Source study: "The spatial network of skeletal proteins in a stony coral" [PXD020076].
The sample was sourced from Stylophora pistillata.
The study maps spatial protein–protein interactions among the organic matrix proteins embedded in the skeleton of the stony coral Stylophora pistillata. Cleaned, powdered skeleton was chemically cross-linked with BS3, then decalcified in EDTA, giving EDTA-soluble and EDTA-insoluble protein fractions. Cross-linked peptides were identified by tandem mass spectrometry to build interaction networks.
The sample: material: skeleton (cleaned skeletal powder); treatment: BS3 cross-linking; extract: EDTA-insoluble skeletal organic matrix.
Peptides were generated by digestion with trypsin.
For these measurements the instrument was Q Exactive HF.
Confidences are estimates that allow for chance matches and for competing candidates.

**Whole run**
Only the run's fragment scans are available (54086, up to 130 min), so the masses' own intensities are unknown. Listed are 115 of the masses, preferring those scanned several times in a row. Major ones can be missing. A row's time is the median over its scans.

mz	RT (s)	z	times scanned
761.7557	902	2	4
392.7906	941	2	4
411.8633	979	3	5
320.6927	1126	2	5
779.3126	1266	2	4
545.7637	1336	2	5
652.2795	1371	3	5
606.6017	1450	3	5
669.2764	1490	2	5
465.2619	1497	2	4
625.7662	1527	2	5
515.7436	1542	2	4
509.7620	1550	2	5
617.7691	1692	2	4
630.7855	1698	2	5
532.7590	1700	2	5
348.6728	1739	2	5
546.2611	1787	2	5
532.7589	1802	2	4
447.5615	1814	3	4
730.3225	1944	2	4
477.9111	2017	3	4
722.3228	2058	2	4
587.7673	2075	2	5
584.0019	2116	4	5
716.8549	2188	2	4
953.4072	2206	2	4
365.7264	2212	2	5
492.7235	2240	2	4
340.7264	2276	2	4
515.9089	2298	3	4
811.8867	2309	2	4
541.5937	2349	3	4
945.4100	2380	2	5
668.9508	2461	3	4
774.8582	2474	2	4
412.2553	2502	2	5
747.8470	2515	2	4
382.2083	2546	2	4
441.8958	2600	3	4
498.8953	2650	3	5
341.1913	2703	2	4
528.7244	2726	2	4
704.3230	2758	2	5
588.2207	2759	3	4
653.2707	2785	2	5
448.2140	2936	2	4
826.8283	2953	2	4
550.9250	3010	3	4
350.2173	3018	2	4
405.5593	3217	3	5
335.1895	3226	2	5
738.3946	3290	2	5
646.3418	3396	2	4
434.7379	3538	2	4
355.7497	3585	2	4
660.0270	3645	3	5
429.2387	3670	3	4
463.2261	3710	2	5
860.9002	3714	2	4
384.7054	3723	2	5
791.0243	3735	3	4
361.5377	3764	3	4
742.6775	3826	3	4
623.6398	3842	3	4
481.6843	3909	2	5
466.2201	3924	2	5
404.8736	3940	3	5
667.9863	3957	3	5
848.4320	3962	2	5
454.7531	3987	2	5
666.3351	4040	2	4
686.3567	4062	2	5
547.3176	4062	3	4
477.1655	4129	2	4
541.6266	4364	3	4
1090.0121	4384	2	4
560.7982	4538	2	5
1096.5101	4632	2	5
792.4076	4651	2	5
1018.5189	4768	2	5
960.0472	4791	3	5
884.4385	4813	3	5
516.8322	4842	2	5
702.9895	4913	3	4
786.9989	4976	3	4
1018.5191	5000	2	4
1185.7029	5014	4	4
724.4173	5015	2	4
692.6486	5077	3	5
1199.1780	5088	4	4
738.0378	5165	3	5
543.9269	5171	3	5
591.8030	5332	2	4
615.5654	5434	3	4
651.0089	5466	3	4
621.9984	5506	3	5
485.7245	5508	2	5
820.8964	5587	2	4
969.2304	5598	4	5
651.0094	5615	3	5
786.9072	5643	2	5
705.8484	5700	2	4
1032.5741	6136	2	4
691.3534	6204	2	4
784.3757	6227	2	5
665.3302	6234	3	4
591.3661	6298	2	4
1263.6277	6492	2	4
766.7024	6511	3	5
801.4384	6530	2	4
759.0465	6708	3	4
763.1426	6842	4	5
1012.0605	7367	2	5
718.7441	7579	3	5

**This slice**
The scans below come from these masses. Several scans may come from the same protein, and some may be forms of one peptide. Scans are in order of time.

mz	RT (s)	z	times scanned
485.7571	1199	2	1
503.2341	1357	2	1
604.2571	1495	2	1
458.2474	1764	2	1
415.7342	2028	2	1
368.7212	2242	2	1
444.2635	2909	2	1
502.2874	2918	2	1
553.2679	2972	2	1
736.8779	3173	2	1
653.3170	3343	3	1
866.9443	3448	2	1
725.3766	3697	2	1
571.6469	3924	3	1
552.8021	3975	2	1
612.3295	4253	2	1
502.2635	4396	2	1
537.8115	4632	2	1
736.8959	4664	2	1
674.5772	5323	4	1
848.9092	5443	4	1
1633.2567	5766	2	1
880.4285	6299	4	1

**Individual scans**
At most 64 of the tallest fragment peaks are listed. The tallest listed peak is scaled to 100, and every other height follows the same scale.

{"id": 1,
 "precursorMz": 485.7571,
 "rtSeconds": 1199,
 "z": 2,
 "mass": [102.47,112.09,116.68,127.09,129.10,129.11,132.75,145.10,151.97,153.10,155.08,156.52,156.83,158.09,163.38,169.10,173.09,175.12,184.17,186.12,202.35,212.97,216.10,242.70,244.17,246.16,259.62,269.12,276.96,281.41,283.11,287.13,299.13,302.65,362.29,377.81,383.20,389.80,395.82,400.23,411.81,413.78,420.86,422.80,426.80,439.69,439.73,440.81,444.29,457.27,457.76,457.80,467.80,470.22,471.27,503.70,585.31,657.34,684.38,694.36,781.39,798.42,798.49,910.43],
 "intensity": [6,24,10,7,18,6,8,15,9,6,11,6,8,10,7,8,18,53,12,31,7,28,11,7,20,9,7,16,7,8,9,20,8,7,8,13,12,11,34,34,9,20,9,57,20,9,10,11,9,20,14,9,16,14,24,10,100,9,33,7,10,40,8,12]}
Match: ATNVNAPQR
Confidence: secure
Competing matches: none
Interpreted peaks: 175.12 [y1]; 400.23 [y3]; 471.27 [y4]; 585.31 [y5]; 684.38 [y6]; 798.42 [y7]; 173.09 [b2]; 287.13 [b3]; 158.09 [y1-17]; 383.20 [y3-17]; 781.39 [y7-17]; 155.08 [b2-18]; 269.12 [b3-18]; 145.10 [a2]; 112.09 [imm R-17]; 129.11 [imm R]

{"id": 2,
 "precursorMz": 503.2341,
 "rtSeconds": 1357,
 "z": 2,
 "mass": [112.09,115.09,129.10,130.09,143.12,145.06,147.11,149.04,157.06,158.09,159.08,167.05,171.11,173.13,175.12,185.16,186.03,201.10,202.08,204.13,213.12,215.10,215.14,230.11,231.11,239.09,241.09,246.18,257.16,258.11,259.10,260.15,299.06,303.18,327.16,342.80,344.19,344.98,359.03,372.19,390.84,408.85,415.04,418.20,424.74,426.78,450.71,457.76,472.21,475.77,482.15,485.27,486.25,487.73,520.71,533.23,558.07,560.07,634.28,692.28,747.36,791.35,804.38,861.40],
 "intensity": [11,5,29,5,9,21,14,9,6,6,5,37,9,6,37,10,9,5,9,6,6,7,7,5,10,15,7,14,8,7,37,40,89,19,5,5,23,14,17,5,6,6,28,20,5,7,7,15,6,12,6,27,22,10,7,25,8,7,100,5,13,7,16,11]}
Match: SGGGITDDAGR
Confidence: secure
Competing matches: none
Interpreted peaks: 175.12 [y1]; 303.18 [y3]; 418.20 [y4]; 533.23 [y5]; 634.28 [y6]; 747.36 [y7]; 804.38 [y8]; 861.40 [y9]; 145.06 [b2]; 202.08 [b3]; 259.10 [b4]; 372.19 [b5]; 158.09 [y1-17]; 450.71 [y10-18(2+)]; 241.09 [b4-18]; 231.11 [a4]; 344.19 [a5]; 112.09 [imm R-17]

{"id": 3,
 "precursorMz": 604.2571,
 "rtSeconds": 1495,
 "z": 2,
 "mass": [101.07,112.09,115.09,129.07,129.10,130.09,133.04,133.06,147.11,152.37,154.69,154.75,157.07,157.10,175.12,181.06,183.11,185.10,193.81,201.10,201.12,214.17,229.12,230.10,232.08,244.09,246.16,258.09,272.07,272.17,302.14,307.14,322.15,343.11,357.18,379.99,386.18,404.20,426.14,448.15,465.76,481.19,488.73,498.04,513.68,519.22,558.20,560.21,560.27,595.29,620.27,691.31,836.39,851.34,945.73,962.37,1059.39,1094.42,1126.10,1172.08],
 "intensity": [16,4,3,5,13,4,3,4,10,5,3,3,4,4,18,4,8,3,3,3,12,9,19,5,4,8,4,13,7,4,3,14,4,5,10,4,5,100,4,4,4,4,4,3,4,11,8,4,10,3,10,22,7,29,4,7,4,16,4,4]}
Match: LDQC(cam)ATN(deam)PC(cam)K
Confidence: secure
Competing matches: none
Interpreted peaks: 147.11 [y1]; 307.14 [y2]; 404.20 [y3]; 519.22 [y4]; 620.27 [y5]; 691.31 [y6]; 851.34 [y7]; 1094.42 [y9]; 229.12 [b2]; 357.18 [b3]; 129.10 [y1-18]; 130.09 [y1-17]; 386.18 [y3-18]; 962.37 [y8-17]; 481.19 [y8-18(2+)]; 201.12 [a2]; 230.10 [int(PC(cam)-28)]; 232.08 [int(C(cam)A)]; 244.09 [int(DQ)]; 258.09 [int(PC(cam))]; 448.15 [int(C(cam)ATN(deam))]; 101.07 [imm Q]; 133.04 [imm C(cam)]

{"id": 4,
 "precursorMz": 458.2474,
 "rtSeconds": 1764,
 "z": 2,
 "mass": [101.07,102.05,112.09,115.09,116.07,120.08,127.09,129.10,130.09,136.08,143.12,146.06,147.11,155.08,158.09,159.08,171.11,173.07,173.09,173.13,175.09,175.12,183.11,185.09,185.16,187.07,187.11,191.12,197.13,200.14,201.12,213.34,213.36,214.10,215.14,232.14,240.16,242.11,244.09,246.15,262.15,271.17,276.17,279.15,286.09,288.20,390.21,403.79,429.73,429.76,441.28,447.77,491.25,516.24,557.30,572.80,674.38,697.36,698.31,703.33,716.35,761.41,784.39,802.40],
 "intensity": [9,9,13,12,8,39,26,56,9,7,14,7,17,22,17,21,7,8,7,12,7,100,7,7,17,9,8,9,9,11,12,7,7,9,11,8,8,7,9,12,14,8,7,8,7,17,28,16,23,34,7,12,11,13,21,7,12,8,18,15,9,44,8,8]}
Match: no reliable match

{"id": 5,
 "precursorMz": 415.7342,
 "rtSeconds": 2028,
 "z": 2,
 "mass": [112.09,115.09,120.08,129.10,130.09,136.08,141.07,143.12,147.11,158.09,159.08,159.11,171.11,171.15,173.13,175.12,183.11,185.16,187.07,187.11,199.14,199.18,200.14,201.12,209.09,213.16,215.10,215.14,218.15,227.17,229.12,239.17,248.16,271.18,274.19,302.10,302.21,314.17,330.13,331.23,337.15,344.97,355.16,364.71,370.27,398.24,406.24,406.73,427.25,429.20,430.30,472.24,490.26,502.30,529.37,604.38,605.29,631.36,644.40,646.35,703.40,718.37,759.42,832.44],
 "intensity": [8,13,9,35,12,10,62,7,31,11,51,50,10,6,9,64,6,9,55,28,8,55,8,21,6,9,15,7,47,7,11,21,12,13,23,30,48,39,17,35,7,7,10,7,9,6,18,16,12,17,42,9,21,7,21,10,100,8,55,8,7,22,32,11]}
Match: ADDVVIAK
Confidence: secure
Competing matches: none
Interpreted peaks: 147.11 [y1]; 218.15 [y2]; 331.23 [y3]; 430.30 [y4]; 529.37 [y5]; 644.40 [y6]; 759.42 [y7]; 187.07 [b2]; 302.10 [b3]; 129.10 [y1-18]; 130.09 [y1-17]; 200.14 [y2-18]; 201.12 [y2-17]; 159.08 [a2]; 314.17 [int(DVV)]; 330.13 [int(DDV)]; 427.25 [int(DVVI)]; 429.20 [int(DDVV)]

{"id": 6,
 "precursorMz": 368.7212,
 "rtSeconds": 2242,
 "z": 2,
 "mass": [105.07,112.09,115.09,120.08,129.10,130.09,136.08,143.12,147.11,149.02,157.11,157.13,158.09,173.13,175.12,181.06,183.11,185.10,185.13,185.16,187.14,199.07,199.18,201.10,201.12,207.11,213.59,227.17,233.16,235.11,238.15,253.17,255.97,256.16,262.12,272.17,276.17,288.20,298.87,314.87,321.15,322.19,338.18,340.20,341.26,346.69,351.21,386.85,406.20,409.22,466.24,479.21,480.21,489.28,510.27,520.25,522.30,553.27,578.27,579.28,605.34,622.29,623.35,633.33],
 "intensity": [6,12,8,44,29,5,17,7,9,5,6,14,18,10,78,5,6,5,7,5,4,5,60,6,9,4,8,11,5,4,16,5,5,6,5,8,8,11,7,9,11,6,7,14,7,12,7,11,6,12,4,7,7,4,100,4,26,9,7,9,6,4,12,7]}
Match: no peptide assigned

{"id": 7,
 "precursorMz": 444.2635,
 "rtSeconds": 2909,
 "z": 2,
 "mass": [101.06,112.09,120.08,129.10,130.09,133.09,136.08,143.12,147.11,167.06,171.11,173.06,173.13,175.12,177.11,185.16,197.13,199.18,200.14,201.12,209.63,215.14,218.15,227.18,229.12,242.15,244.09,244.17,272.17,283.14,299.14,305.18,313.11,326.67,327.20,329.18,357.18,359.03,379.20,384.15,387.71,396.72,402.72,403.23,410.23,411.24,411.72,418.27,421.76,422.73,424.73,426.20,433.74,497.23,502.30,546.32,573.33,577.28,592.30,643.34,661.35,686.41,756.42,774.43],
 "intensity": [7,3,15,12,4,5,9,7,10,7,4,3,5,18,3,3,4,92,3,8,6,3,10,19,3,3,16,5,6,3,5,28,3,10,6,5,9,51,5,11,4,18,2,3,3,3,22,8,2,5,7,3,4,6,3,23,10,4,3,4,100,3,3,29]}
Match: LLDGAISAK
Confidence: secure
Competing matches: none
Interpreted peaks: 147.11 [y1]; 218.15 [y2]; 305.18 [y3]; 418.27 [y4]; 546.32 [y6]; 661.35 [y7]; 774.43 [y8]; 227.18 [b2]; 129.10 [y1-18]; 130.09 [y1-17]; 200.14 [y2-18]; 201.12 [y2-17]; 643.34 [y7-18]; 756.42 [y8-18]; 199.18 [a2]; 173.06 [int(DG)]; 229.12 [int(LD)]; 242.15 [int(GAI)]; 244.09 [int(DGA)]; 329.18 [int(GAIS)]; 357.18 [int(LDGA)]

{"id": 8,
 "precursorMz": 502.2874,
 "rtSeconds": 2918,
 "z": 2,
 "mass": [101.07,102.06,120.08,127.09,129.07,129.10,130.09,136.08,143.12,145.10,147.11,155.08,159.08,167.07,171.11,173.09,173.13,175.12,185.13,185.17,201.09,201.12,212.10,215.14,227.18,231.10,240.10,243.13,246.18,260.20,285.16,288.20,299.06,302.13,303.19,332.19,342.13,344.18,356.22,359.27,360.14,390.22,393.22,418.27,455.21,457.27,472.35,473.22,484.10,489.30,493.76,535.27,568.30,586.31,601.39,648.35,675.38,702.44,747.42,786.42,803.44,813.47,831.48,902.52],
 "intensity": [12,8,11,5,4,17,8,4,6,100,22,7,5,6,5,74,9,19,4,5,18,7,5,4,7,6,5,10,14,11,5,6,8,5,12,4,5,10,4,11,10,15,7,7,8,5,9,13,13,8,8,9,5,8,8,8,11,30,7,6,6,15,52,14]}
Match: TAETELIVK
Confidence: secure
Competing matches: none
Interpreted peaks: 147.11 [y1]; 246.18 [y2]; 359.27 [y3]; 472.35 [y4]; 601.39 [y5]; 702.44 [y6]; 831.48 [y7]; 902.52 [y8]; 173.09 [b2]; 302.13 [b3]; 129.10 [y1-18]; 130.09 [y1-17]; 813.47 [y7-18]; 155.08 [b2-18]; 145.10 [a2]; 201.09 [int(AE)]; 215.14 [int(EL-28)]; 227.18 [int(LI)]; 231.10 [int(ET)]; 243.13 [int(EL)]; 342.13 [int(ETE-18)]; 344.18 [int(TEL)]; 356.22 [int(ELI)]; 360.14 [int(ETE)]; 457.27 [int(TELI)]; 473.22 [int(ETEL)]; 102.06 [imm E]

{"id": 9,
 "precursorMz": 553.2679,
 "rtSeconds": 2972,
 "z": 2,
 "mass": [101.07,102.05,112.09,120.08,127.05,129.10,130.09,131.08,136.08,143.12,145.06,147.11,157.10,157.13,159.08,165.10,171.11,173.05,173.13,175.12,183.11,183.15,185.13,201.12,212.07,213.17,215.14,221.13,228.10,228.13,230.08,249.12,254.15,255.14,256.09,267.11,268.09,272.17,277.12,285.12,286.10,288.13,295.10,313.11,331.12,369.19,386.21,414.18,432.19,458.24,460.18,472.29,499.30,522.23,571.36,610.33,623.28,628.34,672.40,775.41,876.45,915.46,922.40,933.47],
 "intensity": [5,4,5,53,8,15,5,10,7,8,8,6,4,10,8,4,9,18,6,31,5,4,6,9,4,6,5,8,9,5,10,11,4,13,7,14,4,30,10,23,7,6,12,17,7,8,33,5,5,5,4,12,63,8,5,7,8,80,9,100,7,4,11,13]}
Match: GDGTFEINPR
Confidence: secure
Competing matches: none
Interpreted peaks: 175.12 [y1]; 272.17 [y2]; 386.21 [y3]; 499.30 [y4]; 628.34 [y5]; 775.41 [y6]; 876.45 [y7]; 933.47 [y8]; 173.05 [b2]; 230.08 [b3]; 331.12 [b4]; 255.14 [y2-17]; 369.19 [y3-17]; 610.33 [y5-18]; 915.46 [y8-18]; 458.24 [y8-18(2+)]; 212.07 [b3-18]; 313.11 [b4-18]; 460.18 [b5-18]; 145.06 [a2]; 131.08 [int(GT-28)]; 159.08 [int(GT)]; 221.13 [int(TF-28)]; 228.13 [int(IN)]; 249.12 [int(TF)]; 277.12 [int(FE)]; 102.05 [imm E]; 112.09 [imm R-17]; 120.08 [imm F]

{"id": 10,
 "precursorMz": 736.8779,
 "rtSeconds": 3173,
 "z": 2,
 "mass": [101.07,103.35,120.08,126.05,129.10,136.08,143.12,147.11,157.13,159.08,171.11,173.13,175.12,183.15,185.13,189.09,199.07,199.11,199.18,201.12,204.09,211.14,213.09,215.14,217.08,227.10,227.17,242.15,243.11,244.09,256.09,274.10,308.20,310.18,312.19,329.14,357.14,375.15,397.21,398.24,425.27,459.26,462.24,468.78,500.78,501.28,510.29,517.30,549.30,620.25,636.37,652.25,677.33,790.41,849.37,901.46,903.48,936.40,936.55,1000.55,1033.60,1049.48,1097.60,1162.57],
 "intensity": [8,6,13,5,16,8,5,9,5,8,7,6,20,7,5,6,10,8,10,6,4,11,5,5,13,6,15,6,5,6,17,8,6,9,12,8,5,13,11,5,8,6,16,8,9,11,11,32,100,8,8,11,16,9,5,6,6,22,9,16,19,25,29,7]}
Match: DTGTPPLISQPM(ox)AK as its M+1 isotope
Confidence: probable
Competing matches: DTGTPPLISQP(ox)MAK as its M+1 isotope (outside chance)
The peaks do not settle the modification site.
Interpreted peaks (top candidate): 147.11 [y1]; 462.24 [y4]; 677.33 [y6]; 790.41 [y7]; 903.48 [y8]; 1000.55 [y9]; 500.78 [y9(2+)]; 1097.60 [y10]; 549.30 [y10(2+)]; 217.08 [b2]; 274.10 [b3]; 375.15 [b4]; 129.10 [y1-18]; 201.12 [y2-17]; 398.24 [y4-64]; 936.55 [y9-64]; 468.78 [y9-64(2+)]; 1033.60 [y10-64]; 517.30 [y10-64(2+)]; 199.07 [b2-18]; 256.09 [b3-18]; 357.14 [b4-18]; 189.09 [a2]; 308.20 [int(PPL)]; 636.37 [int(PPLISQ)]; 101.07 [imm Q]; 501.28 [y9(2+) 13C]

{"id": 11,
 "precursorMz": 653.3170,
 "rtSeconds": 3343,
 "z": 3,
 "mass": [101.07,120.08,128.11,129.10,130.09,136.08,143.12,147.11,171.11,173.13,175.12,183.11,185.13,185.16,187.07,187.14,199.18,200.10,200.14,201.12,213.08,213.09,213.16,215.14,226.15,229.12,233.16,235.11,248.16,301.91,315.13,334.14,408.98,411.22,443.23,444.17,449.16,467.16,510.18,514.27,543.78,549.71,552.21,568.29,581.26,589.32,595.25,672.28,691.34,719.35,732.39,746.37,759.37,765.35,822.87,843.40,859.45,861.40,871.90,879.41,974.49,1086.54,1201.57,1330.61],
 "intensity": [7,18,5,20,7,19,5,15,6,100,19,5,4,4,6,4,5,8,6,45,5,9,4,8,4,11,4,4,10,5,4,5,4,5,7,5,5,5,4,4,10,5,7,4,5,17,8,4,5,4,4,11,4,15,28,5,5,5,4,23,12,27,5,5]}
Match: SLIDAQEDPKDATYYTK
Confidence: secure
Competing matches: none
Interpreted peaks: 147.11 [y1]; 248.16 [y2]; 411.22 [y3]; 746.37 [y6]; 861.40 [y7]; 1086.54 [y9]; 543.78 [y9(2+)]; 1201.57 [y10]; 1330.61 [y11]; 765.35 [y13(2+)]; 822.87 [y14(2+)]; 879.41 [y15(2+)]; 201.12 [b2]; 129.10 [y1-18]; 130.09 [y1-17]; 183.11 [b2-18]; 173.13 [a2]; 187.07 [int(DA)]; 200.10 [int(AQ)]; 226.15 [int(PK)]; 229.12 [int(ID)]; 315.13 [int(DAQ)]; 444.17 [int(DAQE)]; 101.07 [imm Q]; 136.08 [imm Y]

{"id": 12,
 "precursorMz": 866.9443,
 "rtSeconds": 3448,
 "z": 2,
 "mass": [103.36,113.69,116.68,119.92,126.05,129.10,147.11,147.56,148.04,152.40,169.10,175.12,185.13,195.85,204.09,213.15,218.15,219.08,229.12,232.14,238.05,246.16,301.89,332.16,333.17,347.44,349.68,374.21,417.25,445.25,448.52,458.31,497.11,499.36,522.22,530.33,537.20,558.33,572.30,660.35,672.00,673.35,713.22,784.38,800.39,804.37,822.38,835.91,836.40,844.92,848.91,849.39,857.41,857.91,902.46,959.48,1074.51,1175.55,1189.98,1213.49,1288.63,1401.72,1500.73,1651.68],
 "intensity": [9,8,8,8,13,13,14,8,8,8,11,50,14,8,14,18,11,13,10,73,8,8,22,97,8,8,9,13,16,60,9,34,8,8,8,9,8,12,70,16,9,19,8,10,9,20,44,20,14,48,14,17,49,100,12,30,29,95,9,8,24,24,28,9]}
Match: IAM(ox)LITDGTQTPAADAK
Confidence: secure
Competing matches: none
Interpreted peaks: 147.11 [y1]; 218.15 [y2]; 333.17 [y3]; 572.30 [y6]; 673.35 [y7]; 902.46 [y9]; 959.48 [y10]; 1074.51 [y11]; 1175.55 [y12]; 1288.63 [y13]; 1401.72 [y14]; 185.13 [b2]; 332.16 [b3]; 445.25 [b4]; 558.33 [b5]; 129.10 [y1-18]; 784.38 [y8-17]; 417.25 [a4]; 530.33 [a5]; 374.21 [int(M(ox)LI)]

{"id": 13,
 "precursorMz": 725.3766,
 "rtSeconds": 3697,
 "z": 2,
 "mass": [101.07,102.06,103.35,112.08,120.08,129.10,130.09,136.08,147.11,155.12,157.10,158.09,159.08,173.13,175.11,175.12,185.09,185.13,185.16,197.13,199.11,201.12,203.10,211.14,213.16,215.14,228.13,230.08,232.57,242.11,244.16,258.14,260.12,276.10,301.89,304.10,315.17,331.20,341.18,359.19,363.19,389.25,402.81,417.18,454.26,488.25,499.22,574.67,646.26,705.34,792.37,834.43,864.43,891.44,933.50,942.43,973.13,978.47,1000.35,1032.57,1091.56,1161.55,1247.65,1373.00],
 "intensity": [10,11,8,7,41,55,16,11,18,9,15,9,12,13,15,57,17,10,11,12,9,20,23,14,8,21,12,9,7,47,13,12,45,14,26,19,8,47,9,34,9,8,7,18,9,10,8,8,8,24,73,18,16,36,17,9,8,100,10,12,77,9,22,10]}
Match: TTGVLSVSGGLDSEK
Confidence: secure
Competing matches: none
Interpreted peaks: 147.11 [y1]; 363.19 [y3]; 705.34 [y7]; 792.37 [y8]; 891.44 [y9]; 978.47 [y10]; 1091.56 [y11]; 1247.65 [y13]; 203.10 [b2]; 260.12 [b3]; 359.19 [b4]; 129.10 [y1-18]; 130.09 [y1-17]; 258.14 [y2-18]; 185.09 [b2-18]; 242.11 [b3-18]; 341.18 [b4-18]; 454.26 [b5-18]; 175.11 [a2]; 331.20 [a4]; 157.10 [int(GV)]; 159.08 [int(TG)]; 173.13 [int(LS-28)]; 185.16 [int(VL-28)]; 201.12 [int(LS)]; 213.16 [int(VL)]; 228.13 [int(GGL)]; 315.17 [int(SGGL)]; 102.06 [imm E]

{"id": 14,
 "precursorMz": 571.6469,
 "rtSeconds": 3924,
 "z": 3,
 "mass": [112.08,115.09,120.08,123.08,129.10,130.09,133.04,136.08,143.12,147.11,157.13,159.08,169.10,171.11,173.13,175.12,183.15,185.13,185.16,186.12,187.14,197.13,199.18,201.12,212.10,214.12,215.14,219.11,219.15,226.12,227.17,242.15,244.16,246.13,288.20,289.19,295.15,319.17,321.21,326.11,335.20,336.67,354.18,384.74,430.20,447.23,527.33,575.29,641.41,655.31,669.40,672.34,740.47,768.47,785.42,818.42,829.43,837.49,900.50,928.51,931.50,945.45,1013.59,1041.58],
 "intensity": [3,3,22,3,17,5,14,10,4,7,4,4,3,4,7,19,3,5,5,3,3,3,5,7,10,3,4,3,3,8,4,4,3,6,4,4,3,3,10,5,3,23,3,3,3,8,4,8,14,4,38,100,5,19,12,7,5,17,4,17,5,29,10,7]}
Match: SLRVNVVC(cam)LPQQGSR
Confidence: favoured
Competing matches: none
Interpreted peaks: 175.12 [y1]; 319.17 [y3]; 447.23 [y4]; 575.29 [y5]; 672.34 [y6]; 336.67 [y6(2+)]; 785.42 [y7]; 945.45 [y8]; 201.12 [b2]; 669.40 [b6]; 335.20 [b6(2+)]; 768.47 [b7]; 384.74 [b7(2+)]; 928.51 [b8]; 1041.58 [b9]; 430.20 [y4-17]; 655.31 [y6-17]; 173.13 [a2]; 641.41 [a6]; 740.47 [a7]; 900.50 [a8]; 1013.59 [a9]; 186.12 [int(VN-28)]; 214.12 [int(VN)]; 226.12 [int(PQ)]; 354.18 [int(PQQ)]; 133.04 [imm C(cam)]

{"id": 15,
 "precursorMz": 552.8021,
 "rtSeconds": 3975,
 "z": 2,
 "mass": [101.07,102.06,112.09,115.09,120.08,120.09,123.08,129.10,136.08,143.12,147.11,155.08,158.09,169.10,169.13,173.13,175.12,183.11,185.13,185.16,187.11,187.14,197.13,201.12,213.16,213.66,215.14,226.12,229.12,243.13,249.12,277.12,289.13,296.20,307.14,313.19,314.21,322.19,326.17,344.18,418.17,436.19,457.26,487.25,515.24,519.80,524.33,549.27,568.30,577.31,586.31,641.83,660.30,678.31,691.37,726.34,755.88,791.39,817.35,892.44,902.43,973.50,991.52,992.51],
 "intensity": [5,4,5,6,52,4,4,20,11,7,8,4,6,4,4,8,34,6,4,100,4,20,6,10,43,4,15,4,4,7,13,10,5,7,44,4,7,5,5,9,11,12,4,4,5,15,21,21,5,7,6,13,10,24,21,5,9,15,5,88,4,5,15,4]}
Match: IVTLELEC(cam)K
Confidence: secure
Competing matches: none
Interpreted peaks: 147.11 [y1]; 307.14 [y2]; 436.19 [y3]; 549.27 [y4]; 678.31 [y5]; 791.39 [y6]; 892.44 [y7]; 991.52 [y8]; 213.16 [b2]; 314.21 [b3]; 129.10 [y1-18]; 289.13 [y2-18]; 418.17 [y3-18]; 660.30 [y5-18]; 973.50 [y8-18]; 487.25 [y8-18(2+)]; 296.20 [b3-18]; 185.16 [a2]; 173.13 [int(VT-28)]; 183.11 [int(VT-18)]; 187.14 [int(TL-28)]; 197.13 [int(TL-18)]; 201.12 [int(VT)]; 215.14 [int(TL)]; 243.13 [int(LE)]; 326.17 [int(TLE-18)]; 344.18 [int(TLE)]; 457.26 [int(TLEL)]; 102.06 [imm E]

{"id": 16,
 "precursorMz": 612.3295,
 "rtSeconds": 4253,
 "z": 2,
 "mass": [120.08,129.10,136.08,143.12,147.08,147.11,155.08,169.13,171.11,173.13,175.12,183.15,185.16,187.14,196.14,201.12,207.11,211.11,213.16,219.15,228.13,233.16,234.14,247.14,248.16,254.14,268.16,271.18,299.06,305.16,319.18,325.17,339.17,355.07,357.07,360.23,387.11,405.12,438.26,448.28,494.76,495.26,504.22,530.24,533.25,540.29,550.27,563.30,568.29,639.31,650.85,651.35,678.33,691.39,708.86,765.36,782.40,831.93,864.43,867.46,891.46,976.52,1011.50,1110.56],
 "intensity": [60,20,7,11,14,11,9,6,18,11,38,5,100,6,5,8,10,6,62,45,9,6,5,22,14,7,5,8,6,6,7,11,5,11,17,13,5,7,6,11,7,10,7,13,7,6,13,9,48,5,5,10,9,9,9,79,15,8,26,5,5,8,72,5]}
Match: LVFVSDDSITK
Confidence: favoured
Competing matches: none
Interpreted peaks: 147.11 [y1]; 248.16 [y2]; 448.28 [y4]; 563.30 [y5]; 678.33 [y6]; 765.36 [y7]; 864.43 [y8]; 1011.50 [y9]; 1110.56 [y10]; 213.16 [b2]; 360.23 [b3]; 129.10 [y1-18]; 185.16 [a2]; 173.13 [int(SI-28)]; 201.12 [int(SI)]; 219.15 [int(VF-28)]; 247.14 [int(VF)]; 405.12 [int(SDDS)]; 120.08 [imm F]

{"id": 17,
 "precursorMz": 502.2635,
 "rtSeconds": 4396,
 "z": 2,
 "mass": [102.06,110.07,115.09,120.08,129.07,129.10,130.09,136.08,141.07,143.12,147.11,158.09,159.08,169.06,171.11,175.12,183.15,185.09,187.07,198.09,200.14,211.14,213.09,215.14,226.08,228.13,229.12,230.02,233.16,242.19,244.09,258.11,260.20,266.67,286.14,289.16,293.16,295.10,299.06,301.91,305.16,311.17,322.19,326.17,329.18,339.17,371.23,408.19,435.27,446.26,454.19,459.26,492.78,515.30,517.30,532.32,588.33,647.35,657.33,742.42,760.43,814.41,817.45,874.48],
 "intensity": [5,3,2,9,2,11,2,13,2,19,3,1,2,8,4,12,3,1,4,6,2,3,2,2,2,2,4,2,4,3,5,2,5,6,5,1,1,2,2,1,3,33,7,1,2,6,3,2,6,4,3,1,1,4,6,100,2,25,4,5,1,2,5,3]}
Match: EGGIDPLFR
Confidence: secure
Competing matches: none
Interpreted peaks: 175.12 [y1]; 322.19 [y2]; 435.27 [y3]; 532.32 [y4]; 266.67 [y4(2+)]; 647.35 [y5]; 760.43 [y6]; 817.45 [y7]; 874.48 [y8]; 187.07 [b2]; 244.09 [b3]; 158.09 [y1-17]; 305.16 [y2-17]; 515.30 [y4-17]; 742.42 [y6-18]; 169.06 [b2-18]; 226.08 [b3-18]; 339.17 [b4-18]; 454.19 [b5-18]; 102.06 [a1]; 159.08 [a2]; 143.12 [int(GI-28)]; 171.11 [int(GI)]; 183.15 [int(PL-28)]; 185.09 [int(DP-28)]; 211.14 [int(PL)]; 213.09 [int(DP)]; 228.13 [int(GGI)]; 229.12 [int(ID)]; 286.14 [int(GID)]; 326.17 [int(IDP)]; 120.08 [imm F]

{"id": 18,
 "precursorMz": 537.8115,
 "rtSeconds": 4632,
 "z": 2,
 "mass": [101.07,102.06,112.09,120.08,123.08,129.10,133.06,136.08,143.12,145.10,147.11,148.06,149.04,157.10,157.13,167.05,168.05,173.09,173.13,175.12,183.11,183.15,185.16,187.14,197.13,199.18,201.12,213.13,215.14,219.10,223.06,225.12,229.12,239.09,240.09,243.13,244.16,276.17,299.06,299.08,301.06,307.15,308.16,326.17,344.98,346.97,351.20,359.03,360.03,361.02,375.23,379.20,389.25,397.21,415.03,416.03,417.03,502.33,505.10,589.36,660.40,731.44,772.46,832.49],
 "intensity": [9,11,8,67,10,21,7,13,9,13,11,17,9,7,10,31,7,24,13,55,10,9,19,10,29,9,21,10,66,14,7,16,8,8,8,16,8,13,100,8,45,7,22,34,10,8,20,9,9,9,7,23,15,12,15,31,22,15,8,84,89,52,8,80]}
Match: ELTAASLLTR
Confidence: secure
Competing matches: none
Interpreted peaks: 175.12 [y1]; 276.17 [y2]; 389.25 [y3]; 502.33 [y4]; 589.36 [y5]; 660.40 [y6]; 731.44 [y7]; 832.49 [y8]; 243.13 [b2]; 225.12 [b2-18]; 326.17 [b3-18]; 397.21 [b4-18]; 102.06 [a1]; 215.14 [a2]; 145.10 [int(TA-28)]; 173.09 [int(TA)]; 173.13 [int(SL-28)]; 183.11 [int(SL-18)]; 201.12 [int(SL)]; 112.09 [imm R-17]

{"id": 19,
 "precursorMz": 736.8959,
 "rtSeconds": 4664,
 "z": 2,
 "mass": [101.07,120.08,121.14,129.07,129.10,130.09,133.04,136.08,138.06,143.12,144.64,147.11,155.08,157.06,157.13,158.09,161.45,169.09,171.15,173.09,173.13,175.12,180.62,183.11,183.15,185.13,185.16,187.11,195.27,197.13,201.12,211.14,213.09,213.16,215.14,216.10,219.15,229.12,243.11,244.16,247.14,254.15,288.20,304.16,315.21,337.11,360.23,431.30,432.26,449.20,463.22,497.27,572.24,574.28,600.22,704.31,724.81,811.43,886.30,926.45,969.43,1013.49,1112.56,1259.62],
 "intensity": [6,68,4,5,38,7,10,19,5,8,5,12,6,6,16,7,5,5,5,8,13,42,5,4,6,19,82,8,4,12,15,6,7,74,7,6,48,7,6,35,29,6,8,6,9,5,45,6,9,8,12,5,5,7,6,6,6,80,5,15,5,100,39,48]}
Match: LVFVSARNGHM(ox)PK as its M+1 isotope
Confidence: secure
Competing matches: none
Interpreted peaks: 147.11 [y1]; 244.16 [y2]; 926.45 [y8]; 1013.49 [y9]; 1112.56 [y10]; 1259.62 [y11]; 213.16 [b2]; 360.23 [b3]; 129.10 [y1-18]; 130.09 [y1-17]; 185.16 [a2]; 187.11 [int(VS)]; 219.15 [int(VF-28)]; 247.14 [int(VF)]; 120.08 [imm F]

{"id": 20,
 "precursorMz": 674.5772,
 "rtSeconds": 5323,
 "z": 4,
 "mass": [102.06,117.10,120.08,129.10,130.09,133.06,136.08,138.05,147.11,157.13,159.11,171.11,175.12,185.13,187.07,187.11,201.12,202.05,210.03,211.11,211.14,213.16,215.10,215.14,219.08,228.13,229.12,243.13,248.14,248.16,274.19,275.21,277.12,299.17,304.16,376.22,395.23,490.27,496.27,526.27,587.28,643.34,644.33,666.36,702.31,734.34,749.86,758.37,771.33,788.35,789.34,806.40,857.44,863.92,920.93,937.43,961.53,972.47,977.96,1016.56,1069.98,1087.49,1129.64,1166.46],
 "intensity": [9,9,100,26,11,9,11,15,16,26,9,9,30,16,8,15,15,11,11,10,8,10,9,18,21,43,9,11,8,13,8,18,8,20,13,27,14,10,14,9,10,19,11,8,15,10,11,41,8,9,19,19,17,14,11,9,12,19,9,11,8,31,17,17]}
Match: VQALEEANNDLENKIQDW(diox)YDKK
Confidence: outside chance
Competing matches: none
Interpreted peaks: 147.11 [y1]; 275.21 [y2]; 749.86 [y11(2+)]; 806.40 [y12(2+)]; 863.92 [y13(2+)]; 920.93 [y14(2+)]; 977.96 [y15(2+)]; 228.13 [b2]; 299.17 [b3]; 129.10 [y1-18]; 130.09 [y1-17]; 187.11 [y3-17(2+)]; 211.11 [b2-17]; 395.23 [b4-17]; 102.06 [imm E]; 136.08 [imm Y]

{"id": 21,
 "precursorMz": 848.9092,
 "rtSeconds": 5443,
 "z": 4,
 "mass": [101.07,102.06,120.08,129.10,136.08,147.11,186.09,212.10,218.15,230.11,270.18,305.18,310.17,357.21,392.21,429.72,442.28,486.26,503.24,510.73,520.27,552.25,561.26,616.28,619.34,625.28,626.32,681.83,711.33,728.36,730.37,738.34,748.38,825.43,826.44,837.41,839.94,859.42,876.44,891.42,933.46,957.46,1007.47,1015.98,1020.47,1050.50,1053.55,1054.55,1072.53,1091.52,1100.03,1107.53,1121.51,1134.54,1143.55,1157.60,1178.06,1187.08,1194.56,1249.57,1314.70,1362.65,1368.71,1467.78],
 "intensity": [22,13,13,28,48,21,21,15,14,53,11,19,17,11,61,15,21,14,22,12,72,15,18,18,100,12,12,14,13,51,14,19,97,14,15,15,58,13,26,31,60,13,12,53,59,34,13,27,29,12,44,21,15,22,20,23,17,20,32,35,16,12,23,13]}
Match: KDIENQYETQITQIEHEVSSSGQEVQSSAK
Confidence: secure
Competing matches: none
Interpreted peaks: 147.11 [y1]; 218.15 [y2]; 305.18 [y3]; 392.21 [y4]; 520.27 [y5]; 619.34 [y6]; 310.17 [y6(2+)]; 748.38 [y7]; 876.44 [y8]; 933.46 [y9]; 1107.53 [y11]; 1194.56 [y12]; 1015.98 [y19(2+)]; 1072.53 [y20(2+)]; 357.21 [b3]; 486.26 [b4]; 728.36 [b6]; 891.42 [b7]; 1020.47 [b8]; 510.73 [b8(2+)]; 1121.51 [b9]; 561.26 [b9(2+)]; 1249.57 [b10]; 625.28 [b10(2+)]; 1362.65 [b11]; 681.83 [b11(2+)]; 1050.50 [b17(2+)]; 1100.03 [b18(2+)]; 1143.55 [b19(2+)]; 129.10 [y1-18]; 503.24 [y5-17]; 730.37 [y7-18]; 859.42 [y8-17]; 429.72 [y8-18(2+)]; 1007.47 [y19-17(2+)]; 711.33 [b6-17]; 552.25 [b9-18(2+)]; 616.28 [b10-18(2+)]; 1091.52 [b18-17(2+)]; 1134.54 [b19-18(2+)]; 1178.06 [b20-18(2+)]; 186.09 [int(GQ)]; 212.10 [int(TQ-18)]; 230.11 [int(TQ)]; 101.07 [imm Q]; 102.06 [imm E]; 136.08 [imm Y]

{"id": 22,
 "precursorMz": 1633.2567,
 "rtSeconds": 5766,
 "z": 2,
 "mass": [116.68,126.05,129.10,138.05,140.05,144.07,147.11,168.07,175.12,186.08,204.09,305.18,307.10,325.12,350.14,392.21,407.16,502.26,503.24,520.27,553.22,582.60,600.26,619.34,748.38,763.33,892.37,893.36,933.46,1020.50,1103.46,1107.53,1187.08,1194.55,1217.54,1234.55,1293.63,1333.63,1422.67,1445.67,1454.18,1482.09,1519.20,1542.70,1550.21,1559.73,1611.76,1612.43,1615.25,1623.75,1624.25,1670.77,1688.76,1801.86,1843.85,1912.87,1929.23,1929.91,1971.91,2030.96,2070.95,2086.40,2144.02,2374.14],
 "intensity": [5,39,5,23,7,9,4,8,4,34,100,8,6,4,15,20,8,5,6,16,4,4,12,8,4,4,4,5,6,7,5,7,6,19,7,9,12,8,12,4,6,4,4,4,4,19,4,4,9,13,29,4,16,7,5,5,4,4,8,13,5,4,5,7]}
Match: DIENQYETQITQIEHEVSSSGQEVQSSAK as its M+1 isotope
Confidence: probable
Competing matches: none
Interpreted peaks: 147.11 [y1]; 305.18 [y3]; 392.21 [y4]; 520.27 [y5]; 619.34 [y6]; 748.38 [y7]; 933.46 [y9]; 1020.50 [y10]; 1107.53 [y11]; 1194.55 [y12]; 1293.63 [y13]; 1422.67 [y14]; 1559.73 [y15]; 1688.76 [y16]; 1801.86 [y17]; 1929.91 [y18]; 2030.96 [y19]; 2144.02 [y20]; 1187.08 [y22(2+)]; 1454.18 [y26(2+)]; 600.26 [b5]; 763.33 [b6]; 892.37 [b7]; 1234.55 [b10]; 1971.91 [b16]; 2070.95 [b17]; 129.10 [y1-18]; 502.26 [y5-18]; 503.24 [y5-17]; 1542.70 [y15-17]; 1670.77 [y16-18]; 1912.87 [y18-17]; 1103.46 [b9-18]; 1623.75 [p-18(2+)]; 1624.25 [p-17(2+)]; 893.36 [b7 13C]

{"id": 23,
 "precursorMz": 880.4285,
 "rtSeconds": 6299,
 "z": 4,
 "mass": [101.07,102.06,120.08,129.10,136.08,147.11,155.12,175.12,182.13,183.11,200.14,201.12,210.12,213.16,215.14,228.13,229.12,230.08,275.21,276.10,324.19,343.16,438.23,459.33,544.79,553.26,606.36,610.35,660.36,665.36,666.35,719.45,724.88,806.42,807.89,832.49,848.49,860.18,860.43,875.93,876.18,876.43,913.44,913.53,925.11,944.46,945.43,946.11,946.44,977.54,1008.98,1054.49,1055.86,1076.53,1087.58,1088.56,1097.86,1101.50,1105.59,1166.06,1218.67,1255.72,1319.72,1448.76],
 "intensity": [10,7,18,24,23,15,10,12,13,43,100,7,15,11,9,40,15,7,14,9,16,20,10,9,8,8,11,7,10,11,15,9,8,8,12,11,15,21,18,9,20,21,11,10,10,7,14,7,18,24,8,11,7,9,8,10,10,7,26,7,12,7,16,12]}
Match: QVLDNLTM(diox)EKSDLEMQYETLQEELM(ox)ALKK
Confidence: uncertain
Competing matches: QVLDNLTMEKSDLEM(diox)QYETLQEELM(ox)ALKK (outside chance)
The peaks do not settle the modification site.
Interpreted peaks (top candidate): 147.11 [y1]; 275.21 [y2]; 459.33 [y4]; 606.36 [y5]; 719.45 [y6]; 848.49 [y7]; 977.54 [y8]; 1105.59 [y9]; 1218.67 [y10]; 1319.72 [y11]; 660.36 [y11(2+)]; 1448.76 [y12]; 724.88 [y12(2+)]; 806.42 [y13(2+)]; 946.11 [y23(3+)]; 1097.86 [y27(3+)]; 228.13 [b2]; 129.10 [y1-18]; 913.53 [y8-64]; 1087.58 [y9-18]; 1088.56 [y9-17]; 544.79 [y9-17(2+)]; 1255.72 [y11-64]; 210.12 [b2-18]; 324.19 [b3-17]; 438.23 [b4-18]; 553.26 [b5-17]; 665.36 [b6-18]; 666.35 [b6-17]; 945.43 [b16-18(2+)]; 101.07 [a1]; 200.14 [a2]; 875.93 [p-18(4+)]; 876.18 [p-17(4+)]; 201.12 [int(LD-28)]; 213.16 [int(VL)]; 215.14 [int(LT)]; 229.12 [int(LD)]; 230.08 [int(DN)]; 343.16 [int(LDN)]; 102.06 [imm E]; 136.08 [imm Y]; 876.43 [p-17(4+) 13C]

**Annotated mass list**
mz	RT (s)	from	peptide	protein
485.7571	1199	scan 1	ATNVNAPQR	Fat4
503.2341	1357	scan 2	SGGGITDDAGR	PDIL2-1
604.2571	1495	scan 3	LDQC(cam)ATN(deam)PC(cam)K	Fat4
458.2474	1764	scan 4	unknown	-
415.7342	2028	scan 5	ADDVVIAK	PDIL2-1
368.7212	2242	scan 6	unknown	-
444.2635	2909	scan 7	LLDGAISAK	PDIL2-1
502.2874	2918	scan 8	TAETELIVK	Fat4
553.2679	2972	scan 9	GDGTFEINPR	Fat4
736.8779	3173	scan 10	DTGTPPLISQPM(ox)AK as its M+1 isotope (site uncertain)	Fat4
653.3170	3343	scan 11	SLIDAQEDPKDATYYTK	PDIL2-1
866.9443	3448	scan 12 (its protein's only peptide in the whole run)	IAM(ox)LITDGTQTPAADAK	Col12a1 (rests on one peptide)
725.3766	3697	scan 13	TTGVLSVSGGLDSEK	Fat4
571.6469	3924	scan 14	SLRVNVVC(cam)LPQQGSR (uncertain)	-
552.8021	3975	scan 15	IVTLELEC(cam)K	Uncharacterized protein (A0A2B4RG31)
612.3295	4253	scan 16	LVFVSDDSITK (uncertain)	-
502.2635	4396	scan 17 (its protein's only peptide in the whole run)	EGGIDPLFR	poxA (rests on one peptide)
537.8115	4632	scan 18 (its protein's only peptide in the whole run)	ELTAASLLTR	B4GALNT4 (rests on one peptide)
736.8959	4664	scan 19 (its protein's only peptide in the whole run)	LVFVSARNGHM(ox)PK as its M+1 isotope	Slc7a9 (rests on one peptide)
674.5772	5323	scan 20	VQALEEANNDLENKIQDW(diox)YDKK (only a guess)	KRT9 of Homo sapiens (or a close relative), a contaminant, if the peptide is right
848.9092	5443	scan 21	KDIENQYETQITQIEHEVSSSGQEVQSSAK	KRT9 of Homo sapiens (or a close relative), a contaminant
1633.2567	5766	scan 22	DIENQYETQITQIEHEVSSSGQEVQSSAK as its M+1 isotope	KRT9 of Homo sapiens (or a close relative), a contaminant
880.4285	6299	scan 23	QVLDNLTM(diox)EKSDLEMQYETLQEELM(ox)ALKK (only a guess)	KRT9 of Homo sapiens (or a close relative), a contaminant, if the peptide is right

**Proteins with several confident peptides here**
- Scans 1, 3, 8, 9, 10 and 13: 6 peptides of Protocadherin Fat 4 (Fat4, A0A2B4S1B7). These scans cover residues 2176-2185, 2322-2330, 2521-2529, 3220-3233, 3301-3315 and 4104-4113 of its 4890 residues.
- Scans 2, 5, 7 and 11: 4 peptides of protein disulfide-isomerase (PDIL2-1, A0A2B4T1J6). These scans cover residues 68-75, 251-261, 288-304 and 327-335 of its 359 residues.
- Scans 21 and 22: 2 peptides of Keratin, type I cytoskeletal 9 (KRT9, P35527, Homo sapiens), a common contaminant. These scans cover residues 339-368 of its 623 residues. Scans 20 and 23 may belong here too.